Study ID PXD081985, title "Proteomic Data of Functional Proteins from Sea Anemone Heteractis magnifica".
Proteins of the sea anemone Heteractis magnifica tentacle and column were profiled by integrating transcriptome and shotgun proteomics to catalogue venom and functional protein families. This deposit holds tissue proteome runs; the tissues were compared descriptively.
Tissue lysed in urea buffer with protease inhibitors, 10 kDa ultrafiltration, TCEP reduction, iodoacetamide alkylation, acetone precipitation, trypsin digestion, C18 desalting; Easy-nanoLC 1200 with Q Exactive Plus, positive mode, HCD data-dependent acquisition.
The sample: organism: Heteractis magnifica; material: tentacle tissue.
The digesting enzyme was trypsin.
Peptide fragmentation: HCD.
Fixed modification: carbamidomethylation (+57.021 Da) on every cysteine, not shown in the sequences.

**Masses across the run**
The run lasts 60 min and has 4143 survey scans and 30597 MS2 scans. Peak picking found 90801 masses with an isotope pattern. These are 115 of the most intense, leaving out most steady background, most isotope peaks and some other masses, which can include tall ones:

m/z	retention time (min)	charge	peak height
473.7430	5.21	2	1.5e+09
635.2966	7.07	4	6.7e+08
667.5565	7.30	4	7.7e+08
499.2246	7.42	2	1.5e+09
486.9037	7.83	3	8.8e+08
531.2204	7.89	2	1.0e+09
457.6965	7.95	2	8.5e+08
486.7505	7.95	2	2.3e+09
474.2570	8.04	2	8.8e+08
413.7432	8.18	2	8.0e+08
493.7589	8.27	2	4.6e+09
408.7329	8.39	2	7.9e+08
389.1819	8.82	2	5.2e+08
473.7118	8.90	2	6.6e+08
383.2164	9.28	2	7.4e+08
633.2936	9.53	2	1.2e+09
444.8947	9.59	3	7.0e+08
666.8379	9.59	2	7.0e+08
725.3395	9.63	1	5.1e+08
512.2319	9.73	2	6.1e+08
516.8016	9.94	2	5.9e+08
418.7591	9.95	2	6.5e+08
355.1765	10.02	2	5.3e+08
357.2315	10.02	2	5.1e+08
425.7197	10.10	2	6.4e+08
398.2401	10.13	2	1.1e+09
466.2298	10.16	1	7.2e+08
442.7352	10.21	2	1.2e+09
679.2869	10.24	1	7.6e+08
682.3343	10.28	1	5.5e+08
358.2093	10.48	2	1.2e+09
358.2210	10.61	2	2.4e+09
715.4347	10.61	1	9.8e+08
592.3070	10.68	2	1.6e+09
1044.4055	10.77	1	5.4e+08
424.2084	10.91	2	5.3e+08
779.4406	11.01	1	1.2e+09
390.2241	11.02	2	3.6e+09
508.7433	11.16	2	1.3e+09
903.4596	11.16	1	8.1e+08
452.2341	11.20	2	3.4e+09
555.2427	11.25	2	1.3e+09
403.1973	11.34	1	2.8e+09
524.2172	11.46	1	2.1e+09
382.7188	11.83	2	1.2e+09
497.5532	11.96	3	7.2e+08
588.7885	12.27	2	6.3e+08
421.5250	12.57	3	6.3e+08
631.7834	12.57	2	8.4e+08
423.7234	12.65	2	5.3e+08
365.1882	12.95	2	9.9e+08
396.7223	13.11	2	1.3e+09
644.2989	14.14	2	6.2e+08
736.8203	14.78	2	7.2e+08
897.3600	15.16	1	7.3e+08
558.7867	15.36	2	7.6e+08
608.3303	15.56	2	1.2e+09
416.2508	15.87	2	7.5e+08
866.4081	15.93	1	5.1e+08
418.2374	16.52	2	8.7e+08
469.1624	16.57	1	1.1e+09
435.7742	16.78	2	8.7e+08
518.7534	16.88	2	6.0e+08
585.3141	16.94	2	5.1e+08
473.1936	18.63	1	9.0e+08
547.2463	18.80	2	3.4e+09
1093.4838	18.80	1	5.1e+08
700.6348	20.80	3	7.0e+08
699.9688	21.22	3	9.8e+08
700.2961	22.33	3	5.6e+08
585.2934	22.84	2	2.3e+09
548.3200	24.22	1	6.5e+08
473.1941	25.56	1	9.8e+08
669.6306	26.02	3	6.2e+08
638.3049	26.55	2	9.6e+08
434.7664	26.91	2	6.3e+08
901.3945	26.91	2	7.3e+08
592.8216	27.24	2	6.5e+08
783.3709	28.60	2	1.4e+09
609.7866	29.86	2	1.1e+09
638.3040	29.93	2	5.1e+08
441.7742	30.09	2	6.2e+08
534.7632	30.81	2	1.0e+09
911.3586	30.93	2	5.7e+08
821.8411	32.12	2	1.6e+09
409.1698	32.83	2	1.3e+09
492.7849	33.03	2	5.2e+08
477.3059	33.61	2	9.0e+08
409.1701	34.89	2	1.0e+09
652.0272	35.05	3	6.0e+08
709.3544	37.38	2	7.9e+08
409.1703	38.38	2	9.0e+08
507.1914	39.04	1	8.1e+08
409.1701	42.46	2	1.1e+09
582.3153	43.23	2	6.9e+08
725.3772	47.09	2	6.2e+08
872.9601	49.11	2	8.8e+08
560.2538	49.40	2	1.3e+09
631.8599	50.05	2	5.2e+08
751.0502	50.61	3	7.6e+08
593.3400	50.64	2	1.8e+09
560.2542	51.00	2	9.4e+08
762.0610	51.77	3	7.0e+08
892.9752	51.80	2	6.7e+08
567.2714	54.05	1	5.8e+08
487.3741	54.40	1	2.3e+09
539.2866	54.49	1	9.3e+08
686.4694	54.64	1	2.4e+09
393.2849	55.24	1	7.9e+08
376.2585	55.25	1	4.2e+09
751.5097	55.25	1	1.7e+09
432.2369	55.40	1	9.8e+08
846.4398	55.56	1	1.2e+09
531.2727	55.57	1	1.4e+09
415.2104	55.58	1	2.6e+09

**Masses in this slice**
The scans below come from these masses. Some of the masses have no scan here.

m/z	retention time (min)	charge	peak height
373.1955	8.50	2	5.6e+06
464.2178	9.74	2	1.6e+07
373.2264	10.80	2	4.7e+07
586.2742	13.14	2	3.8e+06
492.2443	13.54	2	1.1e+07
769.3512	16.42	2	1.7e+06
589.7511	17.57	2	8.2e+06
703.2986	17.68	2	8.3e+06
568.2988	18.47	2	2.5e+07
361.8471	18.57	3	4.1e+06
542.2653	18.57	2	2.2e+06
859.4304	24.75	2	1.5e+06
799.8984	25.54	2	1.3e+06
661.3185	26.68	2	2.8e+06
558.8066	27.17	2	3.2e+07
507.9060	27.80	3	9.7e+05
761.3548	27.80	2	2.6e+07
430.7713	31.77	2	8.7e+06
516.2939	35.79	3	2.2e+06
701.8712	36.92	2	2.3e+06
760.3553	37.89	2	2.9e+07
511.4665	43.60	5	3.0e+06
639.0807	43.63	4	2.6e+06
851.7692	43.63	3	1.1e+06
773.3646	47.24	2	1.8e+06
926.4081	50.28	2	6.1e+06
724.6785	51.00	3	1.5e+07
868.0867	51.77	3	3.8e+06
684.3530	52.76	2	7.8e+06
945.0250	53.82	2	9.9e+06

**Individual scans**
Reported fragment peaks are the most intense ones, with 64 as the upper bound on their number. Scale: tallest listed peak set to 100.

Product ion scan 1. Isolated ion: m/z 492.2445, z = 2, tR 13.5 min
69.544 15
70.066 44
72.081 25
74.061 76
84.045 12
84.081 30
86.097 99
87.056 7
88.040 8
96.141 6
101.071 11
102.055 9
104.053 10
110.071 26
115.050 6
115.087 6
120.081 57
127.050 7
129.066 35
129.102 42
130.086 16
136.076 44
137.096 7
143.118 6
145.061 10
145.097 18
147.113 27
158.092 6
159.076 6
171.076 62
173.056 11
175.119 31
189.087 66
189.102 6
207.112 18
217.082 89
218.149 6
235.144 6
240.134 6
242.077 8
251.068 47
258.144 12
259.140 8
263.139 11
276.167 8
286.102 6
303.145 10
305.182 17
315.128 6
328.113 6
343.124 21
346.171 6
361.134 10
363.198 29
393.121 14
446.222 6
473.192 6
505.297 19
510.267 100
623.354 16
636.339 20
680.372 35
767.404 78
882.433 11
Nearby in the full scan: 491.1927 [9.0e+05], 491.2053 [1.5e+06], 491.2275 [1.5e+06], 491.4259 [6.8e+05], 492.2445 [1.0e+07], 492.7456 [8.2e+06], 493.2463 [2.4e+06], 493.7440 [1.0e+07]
Potential peptides:
1. TDSGIFSTR	0.99
Annotated peaks:
510.267 y4
86.097 immonium L/I
217.082 b2
767.404 y7
74.061 a1
189.087 a2
120.081 immonium F
680.372 y6
175.119 y1
363.198 y3
343.124 b4-H2O
623.354 y5
258.144 int. SGI
882.433 y8
145.061 int. SG
361.134 b4
88.040 immonium D
259.140 y2-NH3
276.167 y2
127.050 int. SG-H2O
158.092 y1-NH3
346.171 y3-NH3
240.134 int. SGI-H2O
286.102 b3-H2O

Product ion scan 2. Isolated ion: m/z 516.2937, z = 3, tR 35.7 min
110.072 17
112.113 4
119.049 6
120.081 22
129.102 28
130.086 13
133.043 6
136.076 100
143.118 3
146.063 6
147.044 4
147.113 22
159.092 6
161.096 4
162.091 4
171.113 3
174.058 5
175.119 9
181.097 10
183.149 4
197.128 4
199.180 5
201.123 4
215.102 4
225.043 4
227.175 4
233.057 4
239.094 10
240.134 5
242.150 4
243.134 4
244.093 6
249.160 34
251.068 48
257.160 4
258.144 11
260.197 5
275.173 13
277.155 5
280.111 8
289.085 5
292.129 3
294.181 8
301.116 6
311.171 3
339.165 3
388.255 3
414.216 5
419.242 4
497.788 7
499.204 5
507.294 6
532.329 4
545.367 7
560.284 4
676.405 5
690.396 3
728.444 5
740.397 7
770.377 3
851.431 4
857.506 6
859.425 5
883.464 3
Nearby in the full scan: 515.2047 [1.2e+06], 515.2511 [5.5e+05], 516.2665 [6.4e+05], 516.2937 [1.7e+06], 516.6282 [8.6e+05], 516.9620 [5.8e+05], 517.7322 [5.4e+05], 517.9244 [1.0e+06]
Potential peptides:
1. YIIYHNEILIQK	0.99
Annotated peaks:
136.076 immonium Y
249.160 a2
129.102 y1-H2O
147.113 y1
110.072 immonium H
275.173 y2
130.086 y1-NH3
258.144 y2-NH3
497.788 y8++
244.093 int. NE
857.506 y7
199.180 int. II-CO
414.216 int. IYH
277.155 b2
257.160 y2-H2O
227.175 int. II
242.150 int. IQ
243.134 int. EI
388.255 y3

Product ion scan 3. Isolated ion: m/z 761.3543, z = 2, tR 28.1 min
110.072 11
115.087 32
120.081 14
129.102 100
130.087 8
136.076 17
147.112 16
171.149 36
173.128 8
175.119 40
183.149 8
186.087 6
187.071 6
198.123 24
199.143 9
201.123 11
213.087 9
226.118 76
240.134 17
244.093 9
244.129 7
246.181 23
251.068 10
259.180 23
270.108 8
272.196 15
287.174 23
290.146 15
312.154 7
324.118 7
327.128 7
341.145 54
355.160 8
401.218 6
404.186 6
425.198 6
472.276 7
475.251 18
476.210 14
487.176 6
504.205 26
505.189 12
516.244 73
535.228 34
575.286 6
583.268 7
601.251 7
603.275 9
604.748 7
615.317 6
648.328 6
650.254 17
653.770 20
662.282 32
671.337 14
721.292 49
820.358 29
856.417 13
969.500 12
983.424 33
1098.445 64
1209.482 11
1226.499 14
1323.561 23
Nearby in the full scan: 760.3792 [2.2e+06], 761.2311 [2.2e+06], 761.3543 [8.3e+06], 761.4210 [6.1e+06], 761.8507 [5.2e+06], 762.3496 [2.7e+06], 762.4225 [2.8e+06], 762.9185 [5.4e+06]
Potential peptides:
1. VVPQDYVAN[Deamidated]MNDR	0.99
Annotated peaks:
1098.445 y9
341.145 int. PQD
721.292 y6
175.119 y1
171.149 a2
535.228 y4
983.424 y8
662.282 y11++
820.358 y7
504.205 int. PQDY
1323.561 y11
653.770 y11-NH3++
650.254 y5
136.076 immonium Y
290.146 y2
1226.499 y10
1209.482 y10-NH3
199.143 b2
603.275 int. PQDYV
604.748 y10-H2O++
404.186 y3

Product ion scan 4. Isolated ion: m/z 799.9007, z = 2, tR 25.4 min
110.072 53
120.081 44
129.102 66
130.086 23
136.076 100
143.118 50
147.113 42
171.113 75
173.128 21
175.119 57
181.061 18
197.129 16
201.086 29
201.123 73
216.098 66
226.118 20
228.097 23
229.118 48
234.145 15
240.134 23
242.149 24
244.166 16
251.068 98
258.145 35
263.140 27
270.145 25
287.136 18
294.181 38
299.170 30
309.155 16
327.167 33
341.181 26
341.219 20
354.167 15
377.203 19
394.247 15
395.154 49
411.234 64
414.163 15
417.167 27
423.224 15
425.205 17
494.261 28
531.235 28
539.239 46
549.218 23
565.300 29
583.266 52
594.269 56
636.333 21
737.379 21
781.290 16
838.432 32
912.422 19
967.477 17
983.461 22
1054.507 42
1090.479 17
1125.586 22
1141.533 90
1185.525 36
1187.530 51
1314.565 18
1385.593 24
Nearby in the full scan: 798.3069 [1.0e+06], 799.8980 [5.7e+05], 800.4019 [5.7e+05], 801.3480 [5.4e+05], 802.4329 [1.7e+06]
Potential peptides:
1. VASSLSSETTAAAEFK	0.99
Annotated peaks:
1141.533 y11
171.113 b2
129.102 y1-H2O
143.118 a2
120.081 immonium F
147.113 y1
1054.507 y10
294.181 y2
258.145 b3
327.167 b4-H2O
838.432 y8
565.300 y5
494.261 y4
240.134 b3-H2O
130.086 y1-NH3
636.333 y6
737.379 y7
967.477 y9
423.224 y3

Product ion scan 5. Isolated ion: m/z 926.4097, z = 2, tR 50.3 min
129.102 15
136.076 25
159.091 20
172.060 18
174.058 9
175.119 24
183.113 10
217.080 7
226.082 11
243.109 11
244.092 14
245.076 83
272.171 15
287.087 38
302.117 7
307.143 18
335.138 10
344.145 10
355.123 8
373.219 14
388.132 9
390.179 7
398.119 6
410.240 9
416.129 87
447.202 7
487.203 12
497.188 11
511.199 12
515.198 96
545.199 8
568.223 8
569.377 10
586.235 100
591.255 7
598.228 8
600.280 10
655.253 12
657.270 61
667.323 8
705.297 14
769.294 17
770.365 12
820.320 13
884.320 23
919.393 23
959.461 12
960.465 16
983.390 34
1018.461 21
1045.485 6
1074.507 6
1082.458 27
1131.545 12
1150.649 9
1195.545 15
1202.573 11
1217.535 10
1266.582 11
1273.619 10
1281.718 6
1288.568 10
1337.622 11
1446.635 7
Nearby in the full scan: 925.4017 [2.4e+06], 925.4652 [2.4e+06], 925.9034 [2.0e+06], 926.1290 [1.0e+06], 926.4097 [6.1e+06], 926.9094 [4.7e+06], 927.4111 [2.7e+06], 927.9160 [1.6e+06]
Potential peptides:
1. [Acetyl]-EDDIAALVVDNGSGM[Oxidation]CK	0.99
Annotated peaks:
586.235 b5
515.198 b4
657.270 b6
287.087 b2
983.390 y9
1082.458 y10
919.393 y9-CH4SO
884.320 y8
1018.461 y10-CH4SO
172.060 b1
307.143 y2
769.294 y7
1195.545 y11
129.102 y1-H2O
705.297 y7-CH4SO
820.320 y8-CH4SO
1131.545 y11-CH4SO
511.199 y4
655.253 y6
487.203 a4
1202.573 y12-CH4SO
1337.622 y13
497.188 b4-H2O
1266.582 y12
1273.619 y13-CH4SO
344.145 int. DDI
568.223 b5-H2O
598.228 y5
447.202 y4-CH4SO
591.255 y6-CH4SO
390.179 y3-CH4SO

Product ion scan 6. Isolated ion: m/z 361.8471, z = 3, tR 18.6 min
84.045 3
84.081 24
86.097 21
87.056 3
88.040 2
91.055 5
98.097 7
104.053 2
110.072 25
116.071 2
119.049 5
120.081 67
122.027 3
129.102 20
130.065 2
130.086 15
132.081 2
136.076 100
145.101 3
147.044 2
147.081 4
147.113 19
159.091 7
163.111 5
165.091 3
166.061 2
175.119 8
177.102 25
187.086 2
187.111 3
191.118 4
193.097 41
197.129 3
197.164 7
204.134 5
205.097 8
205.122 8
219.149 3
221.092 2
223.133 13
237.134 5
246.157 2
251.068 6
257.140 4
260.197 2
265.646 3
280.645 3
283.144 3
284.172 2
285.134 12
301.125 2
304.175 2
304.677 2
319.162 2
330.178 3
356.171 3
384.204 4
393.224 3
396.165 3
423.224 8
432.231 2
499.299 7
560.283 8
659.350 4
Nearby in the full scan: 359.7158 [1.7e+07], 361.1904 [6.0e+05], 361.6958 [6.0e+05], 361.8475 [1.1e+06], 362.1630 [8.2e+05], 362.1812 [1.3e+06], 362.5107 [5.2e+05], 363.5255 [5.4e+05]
Potential peptides:
1. GYGFVHFEK	0.95
Annotated peaks:
136.076 immonium Y
120.081 immonium F
193.097 a2
110.072 immonium H
177.102 int. GF-CO
84.081 immonium K-NH3
129.102 y1-H2O
147.113 y1
130.086 y1-NH3
285.134 int. HF
205.097 int. GF
560.283 y4
423.224 y3
237.134 int. VH
384.204 int. FVH
257.140 int. HF-CO
659.350 y5
280.645 y4++
356.171 parent-NH3+++
84.045 immonium E-H2O
330.178 y5++
221.092 b2

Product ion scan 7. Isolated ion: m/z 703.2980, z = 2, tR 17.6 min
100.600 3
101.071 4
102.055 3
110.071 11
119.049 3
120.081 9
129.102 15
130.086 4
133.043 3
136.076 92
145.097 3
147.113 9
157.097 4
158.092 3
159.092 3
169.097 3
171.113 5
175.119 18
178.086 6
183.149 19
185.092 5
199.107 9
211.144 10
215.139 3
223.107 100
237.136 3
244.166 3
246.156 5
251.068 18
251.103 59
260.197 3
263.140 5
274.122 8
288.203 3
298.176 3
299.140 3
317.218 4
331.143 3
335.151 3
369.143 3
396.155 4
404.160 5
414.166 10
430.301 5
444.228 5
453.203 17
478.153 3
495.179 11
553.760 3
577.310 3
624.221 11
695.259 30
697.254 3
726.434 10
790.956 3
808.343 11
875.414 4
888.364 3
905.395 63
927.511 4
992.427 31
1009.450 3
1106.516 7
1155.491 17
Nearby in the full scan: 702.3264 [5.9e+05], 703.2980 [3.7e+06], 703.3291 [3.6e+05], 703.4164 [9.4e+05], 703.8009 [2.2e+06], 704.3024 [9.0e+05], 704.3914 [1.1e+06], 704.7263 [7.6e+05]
Potential peptides:
1. SYYSPIAECCR	0.99
Annotated peaks:
223.107 a2
136.076 immonium Y
905.395 y7
251.103 b2
992.427 y8
695.259 y5
183.149 int. PI-CO
175.119 y1
1155.491 y9
453.203 y7++
624.221 y4
495.179 y3
808.343 y6
414.166 b3
211.144 int. PI
185.092 int. SP
157.097 int. SP-CO
396.155 b3-H2O
888.364 y7-NH3
133.043 immonium C(cam)
298.176 int. SPI
102.055 immonium E
335.151 y2
158.092 y1-NH3
478.153 y3-NH3

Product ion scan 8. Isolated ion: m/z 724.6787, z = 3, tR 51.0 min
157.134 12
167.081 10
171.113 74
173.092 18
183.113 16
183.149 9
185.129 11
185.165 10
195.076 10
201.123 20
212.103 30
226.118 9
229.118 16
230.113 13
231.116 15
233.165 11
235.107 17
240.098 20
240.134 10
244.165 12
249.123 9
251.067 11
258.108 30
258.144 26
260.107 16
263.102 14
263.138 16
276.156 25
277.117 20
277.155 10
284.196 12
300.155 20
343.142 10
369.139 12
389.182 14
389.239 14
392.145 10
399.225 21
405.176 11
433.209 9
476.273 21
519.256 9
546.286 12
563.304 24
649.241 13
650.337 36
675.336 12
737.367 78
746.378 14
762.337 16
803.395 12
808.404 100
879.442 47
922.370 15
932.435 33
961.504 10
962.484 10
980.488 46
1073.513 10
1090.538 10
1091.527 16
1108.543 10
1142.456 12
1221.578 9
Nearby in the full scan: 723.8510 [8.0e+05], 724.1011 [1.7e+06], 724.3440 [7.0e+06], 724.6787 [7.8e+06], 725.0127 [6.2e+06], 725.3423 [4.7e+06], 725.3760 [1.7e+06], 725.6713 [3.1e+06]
Potential peptides:
1. VALDFEQEMAMVASSSSLEK	0.99
Annotated peaks:
808.404 y8
737.367 y7
171.113 b2
650.337 y6
932.435 b8
258.108 int. EQ
258.144 y2-H2O
276.156 y2
563.304 y5
476.273 y4
399.225 b4
201.123 int. SL
300.155 int. ALD
277.117 int. FE
240.098 int. EQ-H2O
235.107 int. DF-CO
183.113 int. SL-H2O
229.118 int. LD
231.116 int. MV
389.239 y3
389.182 int. MVAS
263.102 int. DF
230.113 int. EQ-CO
284.196 b3
157.134 int. AL-CO
675.336 b6
546.286 b5
803.395 b7
405.176 int. FEQ
185.129 int. AL
392.145 int. DFE
249.123 int. FE-CO

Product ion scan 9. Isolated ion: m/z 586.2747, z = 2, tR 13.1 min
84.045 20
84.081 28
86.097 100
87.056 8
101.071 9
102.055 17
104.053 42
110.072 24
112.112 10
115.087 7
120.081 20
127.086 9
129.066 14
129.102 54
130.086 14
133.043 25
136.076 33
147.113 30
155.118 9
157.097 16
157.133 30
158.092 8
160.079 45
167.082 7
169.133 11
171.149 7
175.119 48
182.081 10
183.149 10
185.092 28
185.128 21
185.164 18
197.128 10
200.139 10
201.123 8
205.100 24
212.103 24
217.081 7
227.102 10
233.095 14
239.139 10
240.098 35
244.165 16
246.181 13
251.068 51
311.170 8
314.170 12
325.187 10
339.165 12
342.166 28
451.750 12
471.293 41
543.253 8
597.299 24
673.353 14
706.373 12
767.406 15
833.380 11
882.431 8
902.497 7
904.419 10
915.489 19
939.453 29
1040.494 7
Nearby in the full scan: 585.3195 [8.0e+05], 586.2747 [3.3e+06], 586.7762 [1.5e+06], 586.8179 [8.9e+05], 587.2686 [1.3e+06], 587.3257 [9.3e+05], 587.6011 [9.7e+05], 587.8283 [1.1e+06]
Potential peptides:
1. MTGN[Deamidated]GLSATYR	0.99
Annotated peaks:
86.097 immonium L/I
175.119 y1
104.053 immonium M
136.076 immonium Y
939.453 y9
205.100 a2
597.299 y5
767.406 y7
233.095 b2
882.431 y8
158.092 y1-NH3
1040.494 y10

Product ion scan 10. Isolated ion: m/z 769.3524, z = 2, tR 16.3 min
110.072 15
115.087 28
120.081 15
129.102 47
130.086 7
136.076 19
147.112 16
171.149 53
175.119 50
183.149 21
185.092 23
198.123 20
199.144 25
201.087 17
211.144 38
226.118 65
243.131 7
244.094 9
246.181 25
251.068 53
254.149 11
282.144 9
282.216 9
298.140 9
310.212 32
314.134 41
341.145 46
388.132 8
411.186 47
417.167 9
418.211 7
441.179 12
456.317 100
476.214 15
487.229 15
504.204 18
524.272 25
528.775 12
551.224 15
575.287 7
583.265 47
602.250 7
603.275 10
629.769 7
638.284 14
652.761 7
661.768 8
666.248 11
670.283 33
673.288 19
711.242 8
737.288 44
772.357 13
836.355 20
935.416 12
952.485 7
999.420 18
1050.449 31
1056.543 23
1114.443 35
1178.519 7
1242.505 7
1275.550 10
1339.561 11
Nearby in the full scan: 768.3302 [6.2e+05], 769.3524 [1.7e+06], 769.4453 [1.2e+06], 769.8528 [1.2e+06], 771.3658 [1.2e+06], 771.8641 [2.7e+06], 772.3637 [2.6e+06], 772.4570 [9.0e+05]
Relative to scan 3, the neutral mass is about 16.00 Da heavier. Shared peaks include scan 3's b2 and y1. Shifted by that mass: that scan's y4 to 551.224, y5 to 666.248, y6 to 737.288, y7 to 836.355, y8 to 999.420.
Potential peptides:
1. VVPQDYVAN[Deamidated]M[Oxidation]NDR	0.98
Annotated peaks:
171.149 a2
175.119 y1
341.145 int. PQD
737.288 y6
1114.443 y9
670.283 y11++
1050.449 y9-CH4SO
199.144 b2
836.355 y7
673.288 y6-CH4SO
136.076 immonium Y
999.420 y8
504.204 int. PQDY
487.229 y4-CH4SO
551.224 y4
638.284 y11-CH4SO++
772.357 y7-CH4SO
935.416 y8-CH4SO
666.248 y5
1339.561 y11
603.275 int. PQDYV
661.768 y11-NH3++
1242.505 y10
602.250 y5-CH4SO

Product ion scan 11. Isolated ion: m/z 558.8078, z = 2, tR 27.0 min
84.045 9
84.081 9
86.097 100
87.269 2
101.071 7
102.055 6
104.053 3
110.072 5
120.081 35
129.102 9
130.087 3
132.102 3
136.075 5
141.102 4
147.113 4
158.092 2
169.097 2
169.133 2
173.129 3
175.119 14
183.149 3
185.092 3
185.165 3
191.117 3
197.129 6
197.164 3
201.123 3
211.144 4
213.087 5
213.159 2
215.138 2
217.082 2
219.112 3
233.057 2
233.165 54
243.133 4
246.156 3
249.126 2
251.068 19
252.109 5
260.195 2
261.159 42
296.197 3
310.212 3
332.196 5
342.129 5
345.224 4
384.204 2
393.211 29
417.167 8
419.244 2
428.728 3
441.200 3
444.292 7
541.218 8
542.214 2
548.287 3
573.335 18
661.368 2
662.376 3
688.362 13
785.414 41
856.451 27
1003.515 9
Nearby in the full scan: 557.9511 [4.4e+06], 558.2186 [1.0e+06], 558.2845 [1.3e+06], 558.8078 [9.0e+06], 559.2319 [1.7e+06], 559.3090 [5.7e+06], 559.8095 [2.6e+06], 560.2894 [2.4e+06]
Potential peptides:
1. IFAPDEVVAR	0.99
Annotated peaks:
86.097 immonium L/I
233.165 a2
261.159 b2
785.414 y7
120.081 immonium F
393.211 y7++
856.451 y8
573.335 y5
175.119 y1
688.362 y6
84.045 immonium E-H2O
1003.515 y9
444.292 y4
102.055 immonium E
213.087 int. PD
342.129 int. PDE
332.196 b3
345.224 y3
141.102 int. AP-CO
185.092 int. PD-CO
441.200 int. PDEV
246.156 y2
191.117 int. FA-CO
428.728 y8++
219.112 int. FA
169.097 int. AP
158.092 y1-NH3
384.204 y7-H2O++

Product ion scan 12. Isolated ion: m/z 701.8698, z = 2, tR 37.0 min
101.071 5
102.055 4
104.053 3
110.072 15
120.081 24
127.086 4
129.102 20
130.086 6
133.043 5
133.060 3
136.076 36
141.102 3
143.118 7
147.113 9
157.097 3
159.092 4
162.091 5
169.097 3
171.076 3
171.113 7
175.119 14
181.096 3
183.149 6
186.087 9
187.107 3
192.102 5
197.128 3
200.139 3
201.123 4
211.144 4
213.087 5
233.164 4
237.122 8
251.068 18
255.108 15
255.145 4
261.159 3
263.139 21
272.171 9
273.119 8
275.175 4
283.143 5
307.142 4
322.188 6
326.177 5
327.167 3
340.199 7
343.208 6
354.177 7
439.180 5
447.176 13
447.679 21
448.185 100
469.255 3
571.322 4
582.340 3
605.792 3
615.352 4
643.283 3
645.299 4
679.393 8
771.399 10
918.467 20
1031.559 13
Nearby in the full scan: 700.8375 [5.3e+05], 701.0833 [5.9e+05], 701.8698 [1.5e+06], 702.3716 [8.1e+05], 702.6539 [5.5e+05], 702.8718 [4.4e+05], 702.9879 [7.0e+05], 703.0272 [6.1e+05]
Potential peptides:
1. ANSVIFAEVEAPR	0.99
Annotated peaks:
120.081 immonium F
918.467 y8
255.108 b3-H2O
175.119 y1
1031.559 y9
771.399 y7
272.171 y2
186.087 b2
273.119 b3
354.177 b4-H2O
343.208 y3
102.055 immonium E
571.322 y5
255.145 y2-NH3

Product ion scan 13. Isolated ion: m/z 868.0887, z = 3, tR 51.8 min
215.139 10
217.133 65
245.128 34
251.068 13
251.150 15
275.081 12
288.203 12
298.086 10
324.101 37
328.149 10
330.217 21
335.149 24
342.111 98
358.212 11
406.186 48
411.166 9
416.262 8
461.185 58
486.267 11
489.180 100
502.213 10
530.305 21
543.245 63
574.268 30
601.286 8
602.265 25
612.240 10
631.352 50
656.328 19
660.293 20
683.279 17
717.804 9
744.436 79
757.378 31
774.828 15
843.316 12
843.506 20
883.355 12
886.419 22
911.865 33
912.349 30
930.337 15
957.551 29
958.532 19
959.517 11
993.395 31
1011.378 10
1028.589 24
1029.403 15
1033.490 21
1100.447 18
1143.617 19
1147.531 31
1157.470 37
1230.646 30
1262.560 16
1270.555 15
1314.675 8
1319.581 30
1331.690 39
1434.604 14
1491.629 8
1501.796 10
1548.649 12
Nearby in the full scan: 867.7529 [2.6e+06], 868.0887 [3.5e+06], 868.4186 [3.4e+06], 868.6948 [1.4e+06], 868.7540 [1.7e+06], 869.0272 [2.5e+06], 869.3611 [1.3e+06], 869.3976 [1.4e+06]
Potential peptides:
1. LHDDMACSVAGITSDANVLTN[Deamidated]KLR	0.50
2. LHDDMACSVAGITSDAN[Deamidated]VLTNKLR	0.30
3. LHDDMACSVAGITSDANVLTNKLR via the M+1 peak	0.05
Annotated peaks for the leading candidate:
1157.470 b11
1100.447 b10
683.279 b6
251.150 b2
930.337 b8
1029.403 b9
1270.555 b12
843.316 b7
288.203 y2
612.240 b5

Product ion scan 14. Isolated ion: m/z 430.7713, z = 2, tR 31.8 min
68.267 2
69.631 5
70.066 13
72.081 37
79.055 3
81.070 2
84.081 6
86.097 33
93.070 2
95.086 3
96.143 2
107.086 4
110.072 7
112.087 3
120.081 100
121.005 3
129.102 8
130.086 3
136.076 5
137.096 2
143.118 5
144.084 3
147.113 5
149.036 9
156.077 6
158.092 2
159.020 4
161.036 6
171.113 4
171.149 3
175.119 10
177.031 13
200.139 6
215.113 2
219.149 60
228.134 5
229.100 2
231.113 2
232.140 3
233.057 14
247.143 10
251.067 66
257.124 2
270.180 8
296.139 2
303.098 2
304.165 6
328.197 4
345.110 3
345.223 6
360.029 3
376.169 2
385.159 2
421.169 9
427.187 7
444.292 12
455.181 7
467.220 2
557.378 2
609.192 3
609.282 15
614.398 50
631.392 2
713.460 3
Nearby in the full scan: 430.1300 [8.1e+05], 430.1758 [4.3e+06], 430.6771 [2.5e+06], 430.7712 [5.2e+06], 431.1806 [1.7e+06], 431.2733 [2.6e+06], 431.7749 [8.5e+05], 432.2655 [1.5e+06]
Potential peptides:
1. FVGLVIGR	0.99
Annotated peaks:
120.081 immonium F
219.149 a2
614.398 y6
72.081 immonium V
86.097 immonium L/I
444.292 y4
175.119 y1
247.143 b2
270.180 int. VGL
304.165 b3
345.223 y3
143.118 int. GL-CO
328.197 y3-NH3
171.113 int. GL
713.460 y7
232.140 y2
112.087 immonium R-NH3
215.113 y2-NH3
158.092 y1-NH3
557.378 y5

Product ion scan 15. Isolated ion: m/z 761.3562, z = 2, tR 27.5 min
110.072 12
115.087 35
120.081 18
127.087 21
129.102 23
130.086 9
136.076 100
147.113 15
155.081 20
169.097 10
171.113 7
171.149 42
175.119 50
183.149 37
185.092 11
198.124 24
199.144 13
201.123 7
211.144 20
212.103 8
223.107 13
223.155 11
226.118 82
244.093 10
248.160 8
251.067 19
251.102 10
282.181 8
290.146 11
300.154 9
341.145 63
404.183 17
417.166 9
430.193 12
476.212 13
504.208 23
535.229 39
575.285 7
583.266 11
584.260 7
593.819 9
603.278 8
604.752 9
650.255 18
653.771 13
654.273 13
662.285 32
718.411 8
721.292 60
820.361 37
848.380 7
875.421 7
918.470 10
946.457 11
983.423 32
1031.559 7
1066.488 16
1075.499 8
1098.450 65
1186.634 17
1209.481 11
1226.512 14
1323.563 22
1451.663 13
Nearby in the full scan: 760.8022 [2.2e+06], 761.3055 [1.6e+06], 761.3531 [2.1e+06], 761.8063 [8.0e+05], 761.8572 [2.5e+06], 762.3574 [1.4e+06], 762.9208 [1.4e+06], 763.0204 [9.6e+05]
Same precursor as scan 3. Shared peaks include that scan's y5, y6, y7, y8, y9, y10, y11 and y11++.
Potential peptides:
1. VVPQDYVAN[Deamidated]MNDR	0.99
Annotated peaks:
136.076 immonium Y
226.118 int. PQ
1098.450 y9
341.145 int. PQD
721.292 y6
175.119 y1
171.149 a2
535.229 y4
820.361 y7
983.423 y8
662.285 y11++
198.124 int. PQ-CO
504.208 int. PQDY
1323.563 y11
650.255 y5
1226.512 y10
654.273 y11-NH3++ isotope
653.771 y11-NH3++
199.144 b2
290.146 y2
1209.481 y10-NH3
244.093 int. QD
604.752 y10-H2O++
603.278 int. PQDYV
171.113 int. VA

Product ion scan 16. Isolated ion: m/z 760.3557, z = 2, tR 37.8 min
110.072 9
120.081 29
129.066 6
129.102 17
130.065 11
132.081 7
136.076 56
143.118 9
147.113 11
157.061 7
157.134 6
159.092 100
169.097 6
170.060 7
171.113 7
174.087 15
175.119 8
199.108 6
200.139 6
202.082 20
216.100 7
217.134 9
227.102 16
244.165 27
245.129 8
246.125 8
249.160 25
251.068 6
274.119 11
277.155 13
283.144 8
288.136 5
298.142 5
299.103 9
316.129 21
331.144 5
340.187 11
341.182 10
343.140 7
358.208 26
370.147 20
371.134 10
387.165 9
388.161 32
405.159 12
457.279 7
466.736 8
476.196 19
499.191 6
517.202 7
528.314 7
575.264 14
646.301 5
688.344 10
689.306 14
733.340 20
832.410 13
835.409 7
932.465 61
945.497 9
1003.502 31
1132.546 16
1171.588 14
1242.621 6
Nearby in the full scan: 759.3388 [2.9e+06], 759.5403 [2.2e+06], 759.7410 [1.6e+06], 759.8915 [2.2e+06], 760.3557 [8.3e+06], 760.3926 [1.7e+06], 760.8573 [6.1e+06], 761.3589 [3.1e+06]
Potential peptides:
1. NSWEAPFCAVNPK	0.99
Annotated peaks:
159.092 immonium W
932.465 y8
388.161 b3
1003.502 y9
120.081 immonium F
244.165 y2
358.208 y3
316.129 int. WE
370.147 b3-H2O
202.082 b2
476.196 int. APFC
129.102 y1-H2O
1132.546 y10
174.087 a2
575.264 int. PFCAV
689.306 int. PFCAVN
405.159 int. PFC
274.119 int. SW
147.113 y1
371.134 b3-NH3
341.182 y3-NH3
688.344 y6
217.134 int. PF-CO
387.165 int. WEA
143.118 int. AV-CO
466.736 y8++
245.129 int. PF
246.125 int. SW-CO
835.409 y7
171.113 int. AV
517.202 b4
457.279 y4
528.314 y5
499.191 b4-H2O
169.097 int. AP
288.136 int. WE-CO
298.142 int. EAP
331.144 int. CAV

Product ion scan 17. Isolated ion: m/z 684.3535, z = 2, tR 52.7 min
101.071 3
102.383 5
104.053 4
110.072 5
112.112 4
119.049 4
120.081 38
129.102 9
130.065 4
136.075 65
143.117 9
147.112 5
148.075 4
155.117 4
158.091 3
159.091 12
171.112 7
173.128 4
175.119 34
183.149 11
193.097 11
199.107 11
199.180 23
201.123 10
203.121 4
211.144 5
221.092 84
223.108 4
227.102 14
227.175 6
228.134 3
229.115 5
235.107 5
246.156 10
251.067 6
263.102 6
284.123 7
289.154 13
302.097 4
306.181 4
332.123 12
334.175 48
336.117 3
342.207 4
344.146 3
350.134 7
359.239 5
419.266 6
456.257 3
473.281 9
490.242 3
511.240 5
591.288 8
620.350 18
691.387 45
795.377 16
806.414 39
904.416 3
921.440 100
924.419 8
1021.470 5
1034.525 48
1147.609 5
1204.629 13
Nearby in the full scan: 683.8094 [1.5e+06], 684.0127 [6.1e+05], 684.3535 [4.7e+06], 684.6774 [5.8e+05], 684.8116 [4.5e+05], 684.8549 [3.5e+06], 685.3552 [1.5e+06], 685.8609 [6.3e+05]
Potential peptides:
1. YGLIDDAFNLAR	0.99
Annotated peaks:
921.440 y8
221.092 b2
136.075 immonium Y
334.175 b3
1034.525 y9
691.387 y6
806.414 y7
120.081 immonium F
175.119 y1
199.180 int. LI-CO
620.350 y5
1204.629 y11
193.097 a2
246.156 y2
473.281 y4
143.117 int. GL-CO
171.112 int. GL
227.175 int. LI
1147.609 y10
359.239 y3
302.097 int. DDA
306.181 a3
904.416 y8-NH3
456.257 y4-NH3
344.146 int. IDD
228.134 int. NL
158.091 y1-NH3

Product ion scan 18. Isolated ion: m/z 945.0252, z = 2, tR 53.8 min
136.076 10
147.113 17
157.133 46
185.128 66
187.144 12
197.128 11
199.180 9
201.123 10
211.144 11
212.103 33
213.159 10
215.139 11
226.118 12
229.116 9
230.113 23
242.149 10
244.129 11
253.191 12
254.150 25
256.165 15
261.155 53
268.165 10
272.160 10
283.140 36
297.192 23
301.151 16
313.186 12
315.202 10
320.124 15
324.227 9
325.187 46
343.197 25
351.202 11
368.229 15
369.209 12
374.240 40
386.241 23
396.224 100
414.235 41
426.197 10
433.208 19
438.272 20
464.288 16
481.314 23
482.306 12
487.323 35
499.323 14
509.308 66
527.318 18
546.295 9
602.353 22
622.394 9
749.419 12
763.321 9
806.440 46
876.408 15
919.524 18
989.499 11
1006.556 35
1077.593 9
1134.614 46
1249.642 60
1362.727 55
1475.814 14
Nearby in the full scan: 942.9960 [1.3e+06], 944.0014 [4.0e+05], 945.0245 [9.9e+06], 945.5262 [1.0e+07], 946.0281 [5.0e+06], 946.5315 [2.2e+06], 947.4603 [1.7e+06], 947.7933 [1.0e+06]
Potential peptides:
1. ALAGTIIDGASLGFDILNK	0.99
Annotated peaks:
396.224 b5-H2O
185.128 b2
509.308 b6-H2O
1249.642 y12
1362.727 y13
261.155 y2
157.133 a2
1134.614 y11
806.440 y7
414.235 b5
374.240 y3
1006.556 y9
487.323 y4
212.103 int. AGT-H2O
254.150 int. GTI-H2O
343.197 int. LAGT
386.241 a5
230.113 int. AGT
602.353 y5
433.208 int. LGFD
527.318 b6
919.524 y8
147.113 y1
256.165 b3
320.124 int. GFD
499.323 a6
1475.814 y14
187.144 int. TI-CO
749.419 y6
313.186 b4
197.128 int. TI-H2O
244.129 y2-NH3
215.139 int. TI
201.123 int. SL
242.149 int. LAG
272.160 int. GTI
1077.593 y10
622.394 b7-H2O

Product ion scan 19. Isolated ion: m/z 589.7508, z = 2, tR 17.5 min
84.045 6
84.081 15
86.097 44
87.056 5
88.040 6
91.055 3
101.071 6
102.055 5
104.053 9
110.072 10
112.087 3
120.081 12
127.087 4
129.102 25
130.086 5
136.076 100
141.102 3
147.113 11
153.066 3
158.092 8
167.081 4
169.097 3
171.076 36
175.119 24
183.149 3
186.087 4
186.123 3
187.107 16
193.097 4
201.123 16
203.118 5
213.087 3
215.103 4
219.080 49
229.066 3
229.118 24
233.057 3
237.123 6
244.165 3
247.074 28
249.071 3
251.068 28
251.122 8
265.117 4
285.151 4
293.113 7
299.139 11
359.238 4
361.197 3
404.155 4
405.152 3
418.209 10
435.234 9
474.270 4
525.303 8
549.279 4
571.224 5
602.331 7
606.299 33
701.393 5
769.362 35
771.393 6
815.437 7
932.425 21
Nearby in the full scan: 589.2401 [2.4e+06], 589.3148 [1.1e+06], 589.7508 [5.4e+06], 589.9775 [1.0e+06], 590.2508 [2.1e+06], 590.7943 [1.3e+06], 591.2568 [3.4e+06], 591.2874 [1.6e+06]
Potential peptides:
1. DMYYGNPYR	0.99
Annotated peaks:
136.076 immonium Y
219.080 a2
769.362 y6
606.299 y5
247.074 b2
175.119 y1
932.425 y7
418.209 y3-NH3
435.234 y3
104.053 immonium M
158.092 y1-NH3
88.040 a1
87.056 immonium N
549.279 y4
112.087 immonium R-NH3
229.066 b2-H2O

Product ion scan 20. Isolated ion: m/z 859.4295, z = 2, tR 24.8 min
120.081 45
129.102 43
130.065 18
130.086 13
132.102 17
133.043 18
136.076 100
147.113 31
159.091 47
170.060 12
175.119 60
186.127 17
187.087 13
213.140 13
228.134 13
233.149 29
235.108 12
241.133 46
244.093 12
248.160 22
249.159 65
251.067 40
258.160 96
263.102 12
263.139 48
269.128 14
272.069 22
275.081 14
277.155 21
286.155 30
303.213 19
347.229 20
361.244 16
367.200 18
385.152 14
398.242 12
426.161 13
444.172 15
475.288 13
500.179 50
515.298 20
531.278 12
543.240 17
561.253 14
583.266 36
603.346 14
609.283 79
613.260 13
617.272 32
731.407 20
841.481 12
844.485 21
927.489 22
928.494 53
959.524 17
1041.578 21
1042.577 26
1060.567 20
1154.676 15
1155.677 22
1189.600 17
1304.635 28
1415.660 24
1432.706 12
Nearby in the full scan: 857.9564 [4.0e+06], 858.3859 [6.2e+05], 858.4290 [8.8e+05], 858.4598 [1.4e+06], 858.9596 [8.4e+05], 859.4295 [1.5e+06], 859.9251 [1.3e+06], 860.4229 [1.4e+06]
Potential peptides: unidentified

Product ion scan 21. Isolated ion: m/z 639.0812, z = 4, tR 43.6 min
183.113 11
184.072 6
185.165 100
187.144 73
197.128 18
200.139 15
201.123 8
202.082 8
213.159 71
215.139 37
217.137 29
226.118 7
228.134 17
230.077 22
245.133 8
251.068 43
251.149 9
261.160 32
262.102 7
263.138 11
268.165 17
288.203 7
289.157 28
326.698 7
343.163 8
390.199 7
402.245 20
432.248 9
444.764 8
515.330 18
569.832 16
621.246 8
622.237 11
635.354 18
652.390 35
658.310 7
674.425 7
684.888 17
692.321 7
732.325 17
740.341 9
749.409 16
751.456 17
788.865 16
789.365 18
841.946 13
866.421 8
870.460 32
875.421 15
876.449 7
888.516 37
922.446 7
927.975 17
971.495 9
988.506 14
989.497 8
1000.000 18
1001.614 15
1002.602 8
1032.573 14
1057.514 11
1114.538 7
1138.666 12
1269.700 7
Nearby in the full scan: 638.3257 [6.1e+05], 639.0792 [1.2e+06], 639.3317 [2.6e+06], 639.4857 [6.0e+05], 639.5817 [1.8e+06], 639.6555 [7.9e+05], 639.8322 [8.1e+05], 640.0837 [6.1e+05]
Potential peptides:
1. IVINDGADGGQEVM[Oxidation]HIHVHLLGGR	0.99
Annotated peaks:
185.165 a2
213.159 b2
888.516 y8
652.390 y6
289.157 y3
230.077 int. DGG
402.245 y4
515.330 y5
635.354 y6-NH3
1000.000 y19++
228.134 int. LGG
751.456 y7
569.832 y10++
1001.614 y9
1138.666 y10
1057.514 y20++
971.495 y18++
444.764 y8++
343.163 int. IND
326.698 y6++
1114.538 y21++

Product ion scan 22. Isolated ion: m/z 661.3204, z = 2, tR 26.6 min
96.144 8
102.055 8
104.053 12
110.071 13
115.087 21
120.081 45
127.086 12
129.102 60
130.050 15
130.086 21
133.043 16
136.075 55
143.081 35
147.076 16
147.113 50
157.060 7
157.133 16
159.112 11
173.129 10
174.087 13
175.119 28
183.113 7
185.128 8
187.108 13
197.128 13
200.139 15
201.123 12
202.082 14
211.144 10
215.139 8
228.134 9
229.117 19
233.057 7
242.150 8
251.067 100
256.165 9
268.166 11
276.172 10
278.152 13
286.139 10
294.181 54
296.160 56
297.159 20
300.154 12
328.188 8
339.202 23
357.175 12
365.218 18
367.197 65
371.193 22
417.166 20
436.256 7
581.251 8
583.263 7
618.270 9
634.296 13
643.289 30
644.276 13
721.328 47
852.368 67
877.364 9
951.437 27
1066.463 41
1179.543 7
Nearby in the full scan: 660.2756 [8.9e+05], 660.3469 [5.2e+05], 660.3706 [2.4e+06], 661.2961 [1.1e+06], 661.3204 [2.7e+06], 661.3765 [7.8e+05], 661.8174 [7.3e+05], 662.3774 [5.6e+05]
Potential peptides:
1. AALDVMSCEVAR	0.90
Annotated peaks:
852.368 y7
721.328 y6
1066.463 y9
143.081 b2
175.119 y1
951.437 y8
371.193 b4
115.087 a2
133.043 immonium C(cam)
634.296 y5
300.154 int. ALD
104.053 immonium M
256.165 b3
102.055 immonium E
328.188 int. LDV
1179.543 y10

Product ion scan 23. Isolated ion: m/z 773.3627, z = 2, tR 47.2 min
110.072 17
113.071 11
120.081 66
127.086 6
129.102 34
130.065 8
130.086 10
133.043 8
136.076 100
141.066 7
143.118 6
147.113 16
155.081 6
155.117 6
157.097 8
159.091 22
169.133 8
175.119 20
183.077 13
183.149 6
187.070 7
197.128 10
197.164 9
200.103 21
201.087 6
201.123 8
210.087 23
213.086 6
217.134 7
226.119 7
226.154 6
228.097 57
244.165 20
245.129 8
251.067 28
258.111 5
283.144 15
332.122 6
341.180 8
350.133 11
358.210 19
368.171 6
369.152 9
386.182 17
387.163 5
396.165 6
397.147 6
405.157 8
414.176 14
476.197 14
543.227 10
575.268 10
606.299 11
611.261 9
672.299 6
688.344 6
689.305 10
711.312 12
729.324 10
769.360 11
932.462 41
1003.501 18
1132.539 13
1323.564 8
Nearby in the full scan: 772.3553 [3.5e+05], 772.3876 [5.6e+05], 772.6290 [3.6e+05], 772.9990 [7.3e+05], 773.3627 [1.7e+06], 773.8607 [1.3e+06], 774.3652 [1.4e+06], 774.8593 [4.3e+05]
Relative to scan 16, this peptide measures about 26.01 Da heavier. The peaks in common include scan 16's y1, y2, y3, y6, y8, y9 and y10. Moved by the same mass: that scan's b2 to 228.097, b3 to 414.176.
Potential peptides:
1. [Delta:H(2)C(2)]-NSWEAPFCAVNPK	0.85
Annotated peaks:
120.081 immonium F
228.097 b2
932.462 y8
129.102 y1-H2O
210.087 b2-H2O
159.091 immonium W
200.103 a2
244.165 y2
358.210 y3
1003.501 y9
386.182 a3
147.113 y1
414.176 b3
476.197 int. APFC
1132.539 y10
183.077 int. EA-H2O
711.312 b6
113.071 a1
130.086 y1-NH3
689.305 int. PFCAVN
575.268 int. PFCAV
369.152 int. WEA-H2O
245.129 int. PF
133.043 immonium C(cam)
405.157 int. PFC
341.180 y3-NH3
217.134 int. PF-CO
141.066 b1
396.165 b3-H2O
688.344 y6
226.154 y2-H2O
201.087 int. EA
397.147 b3-NH3
387.163 int. WEA

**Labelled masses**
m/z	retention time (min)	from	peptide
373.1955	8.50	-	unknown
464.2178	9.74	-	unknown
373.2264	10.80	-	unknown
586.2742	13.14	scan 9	MTGN[Deamidated]GLSATYR
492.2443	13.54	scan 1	TDSGIFSTR
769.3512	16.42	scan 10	VVPQDYVAN[Deamidated]M[Oxidation]NDR
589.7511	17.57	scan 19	DMYYGNPYR
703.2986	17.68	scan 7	SYYSPIAECCR
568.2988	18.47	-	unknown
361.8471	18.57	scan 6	GYGFVHFEK
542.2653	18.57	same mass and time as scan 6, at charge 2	GYGFVHFEK
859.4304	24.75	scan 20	unknown
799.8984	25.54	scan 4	VASSLSSETTAAAEFK
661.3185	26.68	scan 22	AALDVMSCEVAR
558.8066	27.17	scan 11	IFAPDEVVAR
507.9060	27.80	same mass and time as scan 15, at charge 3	VVPQDYVAN[Deamidated]MNDR
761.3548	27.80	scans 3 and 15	VVPQDYVAN[Deamidated]MNDR
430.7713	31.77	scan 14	FVGLVIGR
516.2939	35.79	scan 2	YIIYHNEILIQK
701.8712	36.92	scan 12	ANSVIFAEVEAPR
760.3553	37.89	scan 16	NSWEAPFCAVNPK
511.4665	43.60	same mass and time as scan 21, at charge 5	IVINDGADGGQEVM[Oxidation]HIHVHLLGGR
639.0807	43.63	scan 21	IVINDGADGGQEVM[Oxidation]HIHVHLLGGR
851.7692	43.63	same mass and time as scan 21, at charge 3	IVINDGADGGQEVM[Oxidation]HIHVHLLGGR
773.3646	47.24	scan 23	[Delta:H(2)C(2)]-NSWEAPFCAVNPK
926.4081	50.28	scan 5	[Acetyl]-EDDIAALVVDNGSGM[Oxidation]CK
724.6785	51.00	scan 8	VALDFEQEMAMVASSSSLEK
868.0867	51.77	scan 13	LHDDMACSVAGITSDANVLTN[Deamidated]KLR (uncertain)
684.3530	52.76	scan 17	YGLIDDAFNLAR
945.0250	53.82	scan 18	ALAGTIIDGASLGFDILNK